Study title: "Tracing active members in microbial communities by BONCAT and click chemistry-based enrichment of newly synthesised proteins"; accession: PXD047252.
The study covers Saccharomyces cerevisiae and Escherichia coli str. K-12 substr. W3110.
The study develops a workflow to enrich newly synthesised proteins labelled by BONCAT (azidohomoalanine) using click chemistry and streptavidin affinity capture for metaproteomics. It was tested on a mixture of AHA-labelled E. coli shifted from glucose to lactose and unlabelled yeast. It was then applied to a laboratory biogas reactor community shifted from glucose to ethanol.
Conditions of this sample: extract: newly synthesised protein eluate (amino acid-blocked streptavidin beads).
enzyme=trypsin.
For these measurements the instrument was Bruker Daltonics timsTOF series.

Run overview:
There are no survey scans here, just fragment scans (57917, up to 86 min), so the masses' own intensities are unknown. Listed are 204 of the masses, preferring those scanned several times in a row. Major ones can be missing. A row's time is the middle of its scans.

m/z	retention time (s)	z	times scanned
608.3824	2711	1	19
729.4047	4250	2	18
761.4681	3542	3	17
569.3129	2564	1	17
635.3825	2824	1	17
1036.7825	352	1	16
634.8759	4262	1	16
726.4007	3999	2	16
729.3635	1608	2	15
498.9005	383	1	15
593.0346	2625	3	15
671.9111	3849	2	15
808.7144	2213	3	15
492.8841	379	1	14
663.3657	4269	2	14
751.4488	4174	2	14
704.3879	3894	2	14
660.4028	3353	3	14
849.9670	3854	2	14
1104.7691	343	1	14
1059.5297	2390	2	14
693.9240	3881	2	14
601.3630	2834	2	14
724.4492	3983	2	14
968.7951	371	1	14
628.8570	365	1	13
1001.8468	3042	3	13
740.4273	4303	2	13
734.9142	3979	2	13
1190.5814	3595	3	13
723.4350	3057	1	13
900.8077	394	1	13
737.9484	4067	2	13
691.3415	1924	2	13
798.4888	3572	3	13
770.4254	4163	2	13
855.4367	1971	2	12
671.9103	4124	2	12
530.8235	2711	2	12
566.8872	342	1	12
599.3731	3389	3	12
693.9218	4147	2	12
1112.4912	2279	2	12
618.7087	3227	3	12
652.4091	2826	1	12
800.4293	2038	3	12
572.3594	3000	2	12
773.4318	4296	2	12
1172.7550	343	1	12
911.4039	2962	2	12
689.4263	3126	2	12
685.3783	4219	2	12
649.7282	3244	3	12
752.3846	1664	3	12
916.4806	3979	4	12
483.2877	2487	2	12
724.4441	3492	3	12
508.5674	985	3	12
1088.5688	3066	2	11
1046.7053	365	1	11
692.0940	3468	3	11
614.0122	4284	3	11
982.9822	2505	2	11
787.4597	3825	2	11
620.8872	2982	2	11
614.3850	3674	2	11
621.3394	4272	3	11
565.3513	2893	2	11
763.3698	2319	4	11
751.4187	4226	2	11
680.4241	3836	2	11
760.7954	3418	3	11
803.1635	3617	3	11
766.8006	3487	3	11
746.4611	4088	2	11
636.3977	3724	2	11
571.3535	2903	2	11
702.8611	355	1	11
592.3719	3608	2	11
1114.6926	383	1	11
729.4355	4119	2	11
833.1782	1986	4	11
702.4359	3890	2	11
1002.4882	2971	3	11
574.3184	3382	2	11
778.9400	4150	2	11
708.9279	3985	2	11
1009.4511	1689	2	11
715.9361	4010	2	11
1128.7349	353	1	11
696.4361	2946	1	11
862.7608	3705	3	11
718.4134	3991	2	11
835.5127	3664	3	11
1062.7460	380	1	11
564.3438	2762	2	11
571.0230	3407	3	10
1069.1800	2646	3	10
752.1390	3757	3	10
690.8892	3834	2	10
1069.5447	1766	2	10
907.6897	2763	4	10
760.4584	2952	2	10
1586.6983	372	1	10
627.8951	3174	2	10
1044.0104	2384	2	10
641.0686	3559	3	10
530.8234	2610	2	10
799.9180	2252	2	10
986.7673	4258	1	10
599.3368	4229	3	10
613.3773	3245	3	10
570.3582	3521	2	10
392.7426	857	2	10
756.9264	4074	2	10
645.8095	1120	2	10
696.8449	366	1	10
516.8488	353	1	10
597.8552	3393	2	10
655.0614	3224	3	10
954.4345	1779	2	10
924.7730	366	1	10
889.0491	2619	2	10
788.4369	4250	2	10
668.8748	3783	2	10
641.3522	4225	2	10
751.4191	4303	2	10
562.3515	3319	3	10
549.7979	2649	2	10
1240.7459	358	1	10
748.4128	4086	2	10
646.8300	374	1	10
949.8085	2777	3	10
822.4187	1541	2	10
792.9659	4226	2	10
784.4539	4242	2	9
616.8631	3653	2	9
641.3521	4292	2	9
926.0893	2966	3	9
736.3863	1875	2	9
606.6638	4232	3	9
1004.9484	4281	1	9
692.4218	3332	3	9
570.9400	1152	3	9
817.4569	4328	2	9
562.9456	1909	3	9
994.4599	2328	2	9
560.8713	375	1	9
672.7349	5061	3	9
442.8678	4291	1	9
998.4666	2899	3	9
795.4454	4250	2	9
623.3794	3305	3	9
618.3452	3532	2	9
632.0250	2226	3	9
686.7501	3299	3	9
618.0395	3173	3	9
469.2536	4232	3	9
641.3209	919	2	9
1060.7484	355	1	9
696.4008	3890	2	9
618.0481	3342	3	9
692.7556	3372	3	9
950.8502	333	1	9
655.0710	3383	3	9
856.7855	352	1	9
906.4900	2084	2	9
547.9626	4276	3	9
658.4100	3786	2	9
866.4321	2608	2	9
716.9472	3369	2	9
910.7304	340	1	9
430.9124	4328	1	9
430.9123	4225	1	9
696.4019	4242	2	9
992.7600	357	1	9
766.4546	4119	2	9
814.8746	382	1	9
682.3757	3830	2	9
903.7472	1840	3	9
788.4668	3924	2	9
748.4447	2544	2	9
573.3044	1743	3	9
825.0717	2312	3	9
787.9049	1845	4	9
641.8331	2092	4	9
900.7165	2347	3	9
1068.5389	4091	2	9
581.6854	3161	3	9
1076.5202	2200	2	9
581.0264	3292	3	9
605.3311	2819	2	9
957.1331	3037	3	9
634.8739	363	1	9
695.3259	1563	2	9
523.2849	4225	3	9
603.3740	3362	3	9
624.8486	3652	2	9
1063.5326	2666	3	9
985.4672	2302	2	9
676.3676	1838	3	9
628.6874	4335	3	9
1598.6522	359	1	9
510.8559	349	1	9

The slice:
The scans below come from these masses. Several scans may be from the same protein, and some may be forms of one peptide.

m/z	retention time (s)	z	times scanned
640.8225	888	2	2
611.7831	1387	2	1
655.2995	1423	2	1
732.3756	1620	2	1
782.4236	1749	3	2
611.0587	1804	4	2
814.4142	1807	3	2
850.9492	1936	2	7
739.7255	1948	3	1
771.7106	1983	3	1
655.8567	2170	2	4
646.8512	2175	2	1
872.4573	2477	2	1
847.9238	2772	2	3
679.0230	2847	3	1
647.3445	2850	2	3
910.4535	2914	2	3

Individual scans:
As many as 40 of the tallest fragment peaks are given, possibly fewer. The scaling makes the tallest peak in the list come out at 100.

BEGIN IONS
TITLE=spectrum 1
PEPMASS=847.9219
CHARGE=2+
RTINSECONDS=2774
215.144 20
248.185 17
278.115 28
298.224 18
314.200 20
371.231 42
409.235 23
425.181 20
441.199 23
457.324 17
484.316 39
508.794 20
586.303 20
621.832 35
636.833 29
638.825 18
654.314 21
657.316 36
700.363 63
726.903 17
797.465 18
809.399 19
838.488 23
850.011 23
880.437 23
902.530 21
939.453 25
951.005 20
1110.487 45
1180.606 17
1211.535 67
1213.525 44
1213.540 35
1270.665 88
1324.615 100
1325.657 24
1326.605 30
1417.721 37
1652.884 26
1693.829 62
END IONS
Top hit: GSLLLTDDAREVFQM
Probability: 99%
Source protein: Spermidine/putrescine-binding periplasmic protein (potD, P0AFK9)
Peak labels: y2 = 278.115 | b4 = 371.231 | y3 = 425.181 | b5 = 484.316 | b11++ = 586.303 | b13-H2O++ = 700.363 | y6 = 809.399 | y7 = 880.437 | y9 = 1110.487 | y10 = 1211.535 | b12 = 1270.665 | y11 = 1324.615 | b13 = 1417.721

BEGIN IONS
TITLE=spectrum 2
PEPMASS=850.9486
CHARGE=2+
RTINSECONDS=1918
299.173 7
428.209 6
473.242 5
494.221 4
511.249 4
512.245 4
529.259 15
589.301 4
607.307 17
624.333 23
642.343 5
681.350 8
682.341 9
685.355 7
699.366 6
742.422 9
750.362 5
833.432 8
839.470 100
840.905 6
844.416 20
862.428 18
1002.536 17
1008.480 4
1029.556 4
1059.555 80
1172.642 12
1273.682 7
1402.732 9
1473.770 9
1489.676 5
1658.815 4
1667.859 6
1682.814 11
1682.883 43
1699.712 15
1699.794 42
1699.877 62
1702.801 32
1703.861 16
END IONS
Top hit: QVAETIGYPTPNLAAR
Probability: 99%
Source protein: Spermidine/putrescine-binding periplasmic protein (potD, P0AFK9)
Peak labels: b3 = 299.173 | b4 = 428.209 | b5-H2O = 511.249 | b5 = 529.259 | b6-H2O = 624.333 | b6 = 642.343 | b7-H2O = 681.350 | b7-NH3 = 682.341 | b7 = 699.366 | y7 = 742.422 | y8 = 839.470 | b8-H2O = 844.416 | b8 = 862.428 | y9 = 1002.536 | y10 = 1059.555 | y11 = 1172.642 | y12 = 1273.682 | y13 = 1402.732 | y14 = 1473.770

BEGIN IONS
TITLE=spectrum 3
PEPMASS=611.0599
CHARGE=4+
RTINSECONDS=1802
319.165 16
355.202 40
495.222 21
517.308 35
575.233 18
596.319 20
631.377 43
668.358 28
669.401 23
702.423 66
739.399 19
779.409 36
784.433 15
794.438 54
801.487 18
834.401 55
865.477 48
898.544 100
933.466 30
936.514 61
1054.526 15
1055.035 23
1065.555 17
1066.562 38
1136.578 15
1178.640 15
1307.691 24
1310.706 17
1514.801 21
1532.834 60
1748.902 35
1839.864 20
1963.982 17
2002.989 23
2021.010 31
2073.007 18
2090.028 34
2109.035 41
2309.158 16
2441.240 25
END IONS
Top hit: LGYSGNTTDPKEIEAAYNELKK
Probability: 99%
Source protein: Spermidine/putrescine-binding periplasmic protein (potD, P0AFK9)
Peak labels: y5 = 631.377 | int PKEIEA = 668.358 | y6 = 794.438 | y7 = 865.477 | y8 = 936.514 | y19++ = 1054.526 | y19++ iso1 = 1055.035 | y9 = 1065.555 | y10 = 1178.640 | y11 = 1307.691 | y13 = 1532.834 | y15 = 1748.902 | y17 = 1963.982 | y18-H2O = 2002.989 | y18 = 2021.010 | y19-H2O = 2090.028

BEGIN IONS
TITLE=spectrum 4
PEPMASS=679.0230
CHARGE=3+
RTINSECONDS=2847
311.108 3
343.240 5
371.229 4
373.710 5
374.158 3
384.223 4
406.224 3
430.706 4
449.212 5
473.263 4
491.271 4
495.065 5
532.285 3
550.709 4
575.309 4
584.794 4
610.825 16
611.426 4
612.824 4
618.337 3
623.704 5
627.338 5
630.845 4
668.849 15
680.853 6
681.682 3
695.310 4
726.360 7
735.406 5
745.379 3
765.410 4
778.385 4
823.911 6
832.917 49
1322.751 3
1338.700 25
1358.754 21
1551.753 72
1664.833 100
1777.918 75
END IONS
Compared with scan 1, the neutral mass is about 340.22 Da heavier. The peaks in common include that scan's b4. Moved by the same mass: that scan's y2 to 618.337 (y5 here), y3 to 765.410 (y6 here), y10 to 1551.753 (y13 here), y11 to 1664.833 (y14 here).
Top hit: GSLLLTDDAREVFQMALR
Probability: 90%
Source protein: Spermidine/putrescine-binding periplasmic protein (potD, P0AFK9)
Peak labels: b4 = 371.229 | int REVF = 532.285 | y9++ = 575.309 | y10++ = 610.825 | y5 = 618.337 | y6 = 765.410 | y14-H2O++ = 823.911 | y14++ = 832.917 | y13 = 1551.753 | y14 = 1664.833 | y15 = 1777.918

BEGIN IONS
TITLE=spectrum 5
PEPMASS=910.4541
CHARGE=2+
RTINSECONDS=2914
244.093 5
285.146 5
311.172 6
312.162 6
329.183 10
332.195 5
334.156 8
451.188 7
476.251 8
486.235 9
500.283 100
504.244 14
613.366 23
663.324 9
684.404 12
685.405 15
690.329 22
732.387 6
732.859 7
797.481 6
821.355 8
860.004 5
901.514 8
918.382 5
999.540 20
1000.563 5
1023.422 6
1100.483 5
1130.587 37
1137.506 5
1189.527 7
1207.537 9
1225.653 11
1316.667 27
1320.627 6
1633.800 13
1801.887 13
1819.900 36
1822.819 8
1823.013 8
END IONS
Top hit: EGGIFWMDSLAIPANAK
Probability: 99%
Source protein: Spermidine/putrescine-binding periplasmic protein (potD, P0AFK9)
Peak labels: b3 = 244.093 | y3 = 332.195 | int FW = 334.156 | a5 = 476.251 | b5-H2O = 486.235 | y5 = 500.283 | b5 = 504.244 | y6 = 613.366 | y7 = 684.404 | b6 = 690.329 | y8 = 797.481 | b7 = 821.355 | b8-H2O = 918.382 | y10 = 999.540 | b9 = 1023.422 | y11 = 1130.587 | b11-H2O = 1189.527 | b11 = 1207.537 | y12 = 1316.667 | b12 = 1320.627 | precursor = 1819.900

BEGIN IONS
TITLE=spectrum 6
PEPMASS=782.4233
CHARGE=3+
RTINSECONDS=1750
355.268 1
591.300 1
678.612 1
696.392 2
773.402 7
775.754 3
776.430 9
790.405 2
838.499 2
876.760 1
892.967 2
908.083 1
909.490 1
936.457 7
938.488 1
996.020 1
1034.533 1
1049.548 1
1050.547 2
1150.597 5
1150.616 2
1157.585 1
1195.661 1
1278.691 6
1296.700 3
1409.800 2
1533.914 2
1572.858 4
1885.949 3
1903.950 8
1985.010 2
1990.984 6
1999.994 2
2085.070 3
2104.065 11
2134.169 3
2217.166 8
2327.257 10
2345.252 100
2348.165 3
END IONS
Top hit: KLLSPEVANDKTLYPDAETIK
Probability: 99%
Source protein: Spermidine/putrescine-binding periplasmic protein (potD, P0AFK9)
Peak labels: b3 = 355.268 | b13-H2O++ = 696.392 | y7 = 773.402 | b8 = 838.499 | b16++ = 892.967 | y8 = 936.457 | b19-H2O++ = 1034.533 | y9 = 1049.548 | b10-NH3 = 1050.547 | y10 = 1150.597 | b11 = 1195.661 | y11 = 1278.691 | b12 = 1296.700 | b13 = 1409.800 | b14 = 1572.858 | y17-H2O = 1885.949 | y17 = 1903.950 | b18 = 1985.010 | y18 = 1990.984 | y19 = 2104.065 | y20 = 2217.166 | precursor = 2345.252

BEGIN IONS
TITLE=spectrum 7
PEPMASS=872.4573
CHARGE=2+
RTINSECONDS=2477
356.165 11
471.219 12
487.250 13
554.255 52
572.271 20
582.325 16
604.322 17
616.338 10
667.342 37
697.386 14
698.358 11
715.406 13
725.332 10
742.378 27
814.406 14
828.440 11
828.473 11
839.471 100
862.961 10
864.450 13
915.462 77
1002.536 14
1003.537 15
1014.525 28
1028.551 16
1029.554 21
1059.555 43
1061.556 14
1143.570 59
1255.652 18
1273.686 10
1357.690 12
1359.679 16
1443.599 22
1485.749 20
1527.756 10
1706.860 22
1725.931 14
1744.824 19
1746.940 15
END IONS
Top hit: (carb)-QVAETIGYPTPNLAAR
Probability: 40%
Close rivals: something else 60%
Source protein: Spermidine/putrescine-binding periplasmic protein (potD, P0AFK9), if the peptide is right
Peak labels: b4 = 471.219 | b5-H2O = 554.255 | b5 = 572.271 | b6-H2O = 667.342 | b7 = 742.378 | y8 = 839.471 | y9 = 1002.536 | y9 iso1 = 1003.537 | y10 = 1059.555 | y12 = 1273.686

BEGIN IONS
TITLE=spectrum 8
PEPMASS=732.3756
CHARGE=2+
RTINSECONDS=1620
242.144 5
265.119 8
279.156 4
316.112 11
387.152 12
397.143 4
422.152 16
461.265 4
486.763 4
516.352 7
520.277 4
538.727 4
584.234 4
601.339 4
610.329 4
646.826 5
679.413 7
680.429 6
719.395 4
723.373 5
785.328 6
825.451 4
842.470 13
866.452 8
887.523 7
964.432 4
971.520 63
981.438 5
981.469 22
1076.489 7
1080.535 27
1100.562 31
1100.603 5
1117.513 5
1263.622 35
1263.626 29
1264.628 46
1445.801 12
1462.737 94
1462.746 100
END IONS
Top hit: SIYEEYYQKLK
Probability: 99%
Source protein: Spermidine/putrescine-binding periplasmic protein (potD, P0AFK9)
Peak labels: int YEE = 422.152 | y4 = 516.352 | int EYYQ = 584.234 | y5 = 679.413 | precursor-H2O++ = 723.373 | b6 = 785.328 | y6-NH3 = 825.451 | y6 = 842.470 | y7 = 971.520 | y8 = 1100.562 | y9 = 1263.626

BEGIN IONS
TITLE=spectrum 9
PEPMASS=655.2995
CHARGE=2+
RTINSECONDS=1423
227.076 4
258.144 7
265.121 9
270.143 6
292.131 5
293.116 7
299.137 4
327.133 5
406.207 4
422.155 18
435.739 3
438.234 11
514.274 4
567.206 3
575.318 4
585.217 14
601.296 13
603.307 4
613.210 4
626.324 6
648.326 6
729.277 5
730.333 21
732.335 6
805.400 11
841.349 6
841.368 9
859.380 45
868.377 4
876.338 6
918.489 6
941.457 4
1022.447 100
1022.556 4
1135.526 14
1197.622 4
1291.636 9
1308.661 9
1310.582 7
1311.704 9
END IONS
Top hit: SSIYEEYYQK
Probability: 99%
Source protein: Spermidine/putrescine-binding periplasmic protein (potD, P0AFK9)
Peak labels: y2-NH3 = 258.144 | b3-H2O = 270.143 | int YY-CO = 299.137 | int YY = 327.133 | int YEE = 422.155 | y3 = 438.234 | int YEEY = 585.217 | y4 = 601.296 | y5 = 730.333 | y6-H2O = 841.368 | y6 = 859.380 | y7 = 1022.447 | y8 = 1135.526

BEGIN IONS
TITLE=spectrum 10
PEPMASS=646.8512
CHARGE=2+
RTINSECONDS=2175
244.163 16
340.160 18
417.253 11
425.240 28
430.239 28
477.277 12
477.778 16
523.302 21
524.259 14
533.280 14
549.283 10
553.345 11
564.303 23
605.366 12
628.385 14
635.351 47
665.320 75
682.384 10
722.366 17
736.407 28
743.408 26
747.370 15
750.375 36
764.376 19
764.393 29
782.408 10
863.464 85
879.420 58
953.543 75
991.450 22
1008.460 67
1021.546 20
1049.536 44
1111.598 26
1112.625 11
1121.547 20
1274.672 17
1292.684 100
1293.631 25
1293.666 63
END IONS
Top hit: QAGT(-h2o)PIDVVWPK
Probability: 65%
Close rivals: something else 35%
Source protein: Spermidine/putrescine-binding periplasmic protein (potD, P0AFK9), if the peptide is right
Peak labels: y2 = 244.163 | b4 = 340.160 | int PIDV = 425.240 | y3 = 430.239 | y8++ = 477.277 | b6-NH3 = 533.280 | y5 = 628.385 | b7 = 665.320 | y6 = 743.408 | b8-NH3 = 747.370 | b8 = 764.393 | b9 = 863.464 | y8 = 953.543 | a10 = 1021.546 | b10 = 1049.536

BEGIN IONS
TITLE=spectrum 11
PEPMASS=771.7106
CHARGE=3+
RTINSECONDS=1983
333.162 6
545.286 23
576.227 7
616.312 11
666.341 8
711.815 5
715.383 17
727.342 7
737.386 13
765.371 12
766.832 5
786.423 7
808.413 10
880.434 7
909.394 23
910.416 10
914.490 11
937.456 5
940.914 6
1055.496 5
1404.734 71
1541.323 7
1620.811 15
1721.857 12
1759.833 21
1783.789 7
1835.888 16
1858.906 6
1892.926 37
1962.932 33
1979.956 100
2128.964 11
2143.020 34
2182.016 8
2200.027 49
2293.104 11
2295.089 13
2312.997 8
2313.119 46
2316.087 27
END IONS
Compared with scan 3, the neutral mass is about 128.10 Da lighter. Moved by the same mass: that scan's y6 to 666.341 (y5 here), y7 to 737.386 (y6 here), y8 to 808.413 (y7 here), y9 to 937.456 (y8 here), y13 to 1404.734 (y12 here).
Top hit: LGYSGNTTDPKEIEAAYNELK
Probability: 99%
Source protein: Spermidine/putrescine-binding periplasmic protein (potD, P0AFK9)
Peak labels: y5 = 666.341 | y6 = 737.386 | y7 = 808.413 | b9 = 909.394 | y8 = 937.456 | y12 = 1404.734 | y14 = 1620.811 | y15 = 1721.857 | y16 = 1835.888 | y17 = 1892.926 | y18-NH3 = 1962.932 | y18 = 1979.956 | y19 = 2143.020 | y20-H2O = 2182.016 | y20 = 2200.027 | precursor = 2313.119

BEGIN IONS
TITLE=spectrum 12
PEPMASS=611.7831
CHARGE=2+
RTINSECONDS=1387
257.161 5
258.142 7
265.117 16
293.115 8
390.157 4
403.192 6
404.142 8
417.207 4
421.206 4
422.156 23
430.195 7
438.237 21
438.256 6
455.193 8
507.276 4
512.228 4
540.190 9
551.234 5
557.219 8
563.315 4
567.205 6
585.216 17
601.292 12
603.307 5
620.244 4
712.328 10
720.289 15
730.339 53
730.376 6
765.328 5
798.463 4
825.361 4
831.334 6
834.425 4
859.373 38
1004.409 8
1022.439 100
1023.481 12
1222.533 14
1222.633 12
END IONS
Relative to scan 9, the neutral mass is about 87.03 Da lighter. Recurring here: scan 9's y3, y4, y5, y6 and y7.
Top hit: SIYEEYYQK
Probability: 99%
Source protein: Spermidine/putrescine-binding periplasmic protein (potD, P0AFK9)
Peak labels: y2-H2O = 257.161 | y2-NH3 = 258.142 | int YEE-H2O = 404.142 | y3-NH3 = 421.206 | int YEE = 422.156 | y6++ = 430.195 | y3 = 438.237 | int YYQ = 455.193 | int YEEY = 585.216 | y4 = 601.292 | y5-H2O = 712.328 | y5 = 730.339 | y6 = 859.373 | y7 = 1022.439

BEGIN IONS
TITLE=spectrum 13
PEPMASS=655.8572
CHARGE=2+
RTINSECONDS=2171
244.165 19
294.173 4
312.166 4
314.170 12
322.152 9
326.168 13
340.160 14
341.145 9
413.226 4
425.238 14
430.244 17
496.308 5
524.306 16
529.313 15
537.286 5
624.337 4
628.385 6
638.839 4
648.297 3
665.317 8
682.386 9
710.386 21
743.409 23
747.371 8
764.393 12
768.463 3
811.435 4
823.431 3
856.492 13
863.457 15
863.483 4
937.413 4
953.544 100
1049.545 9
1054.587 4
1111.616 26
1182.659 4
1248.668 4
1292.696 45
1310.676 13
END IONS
Top hit: QAGTPIDVVWPK
Probability: 99%
Source protein: Spermidine/putrescine-binding periplasmic protein (potD, P0AFK9)
Peak labels: y2 = 244.165 | int DVV = 314.170 | b4-H2O = 340.160 | b4-NH3 = 341.145 | int PIDV = 425.238 | y3 = 430.244 | int PIDVV = 524.306 | y4 = 529.313 | y5 = 628.385 | b7-H2O = 665.317 | int PIDVVW = 710.386 | y6 = 743.409 | b8-H2O = 764.393 | y7 = 856.492 | b9-H2O = 863.457 | y8 = 953.544 | b10-H2O = 1049.545 | y9 = 1054.587 | y10 = 1111.616 | y11 = 1182.659

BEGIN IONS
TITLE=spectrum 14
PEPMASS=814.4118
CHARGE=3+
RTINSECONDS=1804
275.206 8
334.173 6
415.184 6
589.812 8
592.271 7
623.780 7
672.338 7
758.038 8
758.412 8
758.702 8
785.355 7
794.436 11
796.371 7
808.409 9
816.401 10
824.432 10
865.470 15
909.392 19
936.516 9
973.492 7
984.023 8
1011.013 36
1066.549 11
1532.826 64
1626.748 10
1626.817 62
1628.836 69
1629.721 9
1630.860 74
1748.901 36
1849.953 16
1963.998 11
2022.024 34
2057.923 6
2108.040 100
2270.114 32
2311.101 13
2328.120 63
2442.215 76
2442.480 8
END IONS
The same neutral mass as scan 3, at another charge and at about the same time. The peaks in common include that scan's y6, y7, y8, y13, y15 and y17.
Top hit: LGYSGNTTDPKEIEAAYNELKK
Probability: 99%
Source protein: Spermidine/putrescine-binding periplasmic protein (potD, P0AFK9)
Peak labels: y2 = 275.206 | b3 = 334.173 | int TTDP = 415.184 | b6 = 592.271 | b12-NH3++ = 623.780 | y13-NH3++ = 758.412 | y6 = 794.436 | precursor-H2O+++ = 808.409 | y14++ = 824.432 | y7 = 865.470 | b9 = 909.392 | y8 = 936.516 | y17-H2O++ = 973.492 | y18++ = 1011.013 | y13 = 1532.826 | y15 = 1748.901 | y16 = 1849.953 | y17 = 1963.998 | y19 = 2108.040 | y21-NH3 = 2311.101 | y21 = 2328.120

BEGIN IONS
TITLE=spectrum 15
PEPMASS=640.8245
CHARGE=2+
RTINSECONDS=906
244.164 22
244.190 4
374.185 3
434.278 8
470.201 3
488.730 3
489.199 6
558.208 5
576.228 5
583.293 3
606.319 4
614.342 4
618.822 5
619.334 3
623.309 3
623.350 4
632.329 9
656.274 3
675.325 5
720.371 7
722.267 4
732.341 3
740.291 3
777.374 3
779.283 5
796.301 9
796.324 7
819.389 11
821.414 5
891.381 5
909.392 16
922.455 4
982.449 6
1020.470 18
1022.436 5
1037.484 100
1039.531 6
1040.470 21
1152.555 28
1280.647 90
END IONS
Top hit: KLGYSGNTTDPK
Probability: 99%
Source protein: Spermidine/putrescine-binding periplasmic protein (potD, P0AFK9)
Peak labels: y2 = 244.164 | b6 = 606.319 | y6 = 675.325 | b7 = 720.371 | y7 = 732.341 | y8 = 819.389 | b8 = 821.414 | b9 = 922.455 | y9 = 982.449 | b10-NH3 = 1020.470 | y10-NH3 = 1022.436 | b10 = 1037.484 | y11 = 1152.555 | precursor = 1280.647

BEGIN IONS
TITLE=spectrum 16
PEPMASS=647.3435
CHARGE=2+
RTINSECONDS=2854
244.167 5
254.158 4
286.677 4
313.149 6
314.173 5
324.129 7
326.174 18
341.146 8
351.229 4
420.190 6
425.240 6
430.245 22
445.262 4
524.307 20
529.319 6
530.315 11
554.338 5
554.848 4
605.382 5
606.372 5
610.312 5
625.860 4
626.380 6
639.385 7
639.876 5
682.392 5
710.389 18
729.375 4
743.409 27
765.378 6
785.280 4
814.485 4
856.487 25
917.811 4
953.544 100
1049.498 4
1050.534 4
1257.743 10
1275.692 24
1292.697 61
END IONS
Against scan 13, this peptide measures about 17.03 Da lighter. Recurring here: scan 13's y2, y3, y4, y6, y7 and y8.
Top hit: (pyro)-QAGTPIDVVWPK
Probability: 99%
Source protein: Spermidine/putrescine-binding periplasmic protein (potD, P0AFK9)
Peak labels: y2 = 244.167 | a4 = 313.149 | int DVV = 314.173 | int PID = 326.174 | b4 = 341.146 | b5-H2O = 420.190 | int PIDV = 425.240 | y3 = 430.245 | int PIDVV = 524.307 | y4 = 529.319 | int PIDVVW = 710.389 | y6 = 743.409 | b8 = 765.378 | y7 = 856.487 | y8 = 953.544 | b10 = 1050.534

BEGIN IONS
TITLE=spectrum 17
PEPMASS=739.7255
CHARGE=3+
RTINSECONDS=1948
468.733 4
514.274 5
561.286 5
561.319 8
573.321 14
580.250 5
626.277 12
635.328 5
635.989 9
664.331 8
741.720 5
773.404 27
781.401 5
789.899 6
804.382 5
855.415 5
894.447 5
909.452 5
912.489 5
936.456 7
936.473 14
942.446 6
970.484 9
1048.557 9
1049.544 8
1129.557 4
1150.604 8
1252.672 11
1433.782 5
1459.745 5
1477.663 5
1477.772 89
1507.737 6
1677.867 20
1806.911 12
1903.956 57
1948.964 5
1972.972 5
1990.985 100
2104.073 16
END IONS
Relative to scan 6, the neutral mass is about 128.09 Da lighter. Recurring here: scan 6's y7, y8, y9, y10, y17, y18 and y19.
Top hit: LLSPEVANDKTLYPDAETIK
Probability: 99%
Source protein: Spermidine/putrescine-binding periplasmic protein (potD, P0AFK9)
Peak labels: y8++ = 468.733 | y5 = 561.319 | int PEVAND = 626.277 | y17+++ = 635.328 | y18+++ = 664.331 | y7 = 773.404 | y14-NH3++ = 781.401 | y14++ = 789.899 | y8 = 936.473 | b18-H2O++ = 970.484 | y9 = 1049.544 | y10 = 1150.604 | y13 = 1507.737 | y15 = 1677.867 | y16 = 1806.911 | y17 = 1903.956 | y18-H2O = 1972.972 | y18 = 1990.985 | y19 = 2104.073

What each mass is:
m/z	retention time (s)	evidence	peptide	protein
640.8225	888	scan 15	KLGYSGNTTDPK	potD
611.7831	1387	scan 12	SIYEEYYQK	potD
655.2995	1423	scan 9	SSIYEEYYQK	potD
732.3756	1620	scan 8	SIYEEYYQKLK	potD
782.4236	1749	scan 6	KLLSPEVANDKTLYPDAETIK	potD
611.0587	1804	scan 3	LGYSGNTTDPKEIEAAYNELKK	potD
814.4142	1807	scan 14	LGYSGNTTDPKEIEAAYNELKK	potD
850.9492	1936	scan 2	QVAETIGYPTPNLAAR	potD
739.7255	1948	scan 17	LLSPEVANDKTLYPDAETIK	potD
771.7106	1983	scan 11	LGYSGNTTDPKEIEAAYNELK	potD
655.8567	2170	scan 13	QAGTPIDVVWPK	potD
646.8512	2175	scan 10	QAGT(-h2o)PIDVVWPK (uncertain)	potD, if the peptide is right
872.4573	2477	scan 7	(carb)-QVAETIGYPTPNLAAR (only a guess)	potD, if the peptide is right
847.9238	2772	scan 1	GSLLLTDDAREVFQM	potD
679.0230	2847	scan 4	GSLLLTDDAREVFQMALR	potD
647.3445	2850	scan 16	(pyro)-QAGTPIDVVWPK	potD
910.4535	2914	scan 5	EGGIFWMDSLAIPANAK	potD

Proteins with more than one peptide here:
- Scans 1, 2, 3, 4, 5, 6, 8, 9, 11, 12, 13, 14, 15, 16 and 17: 13 peptides of Spermidine/putrescine-binding periplasmic protein (potD, P0AFK9). These scans cover residues 161-201, 238-266, 286-322 and 334-345 of its 348 residues. Scans 7 and 10 may belong here too.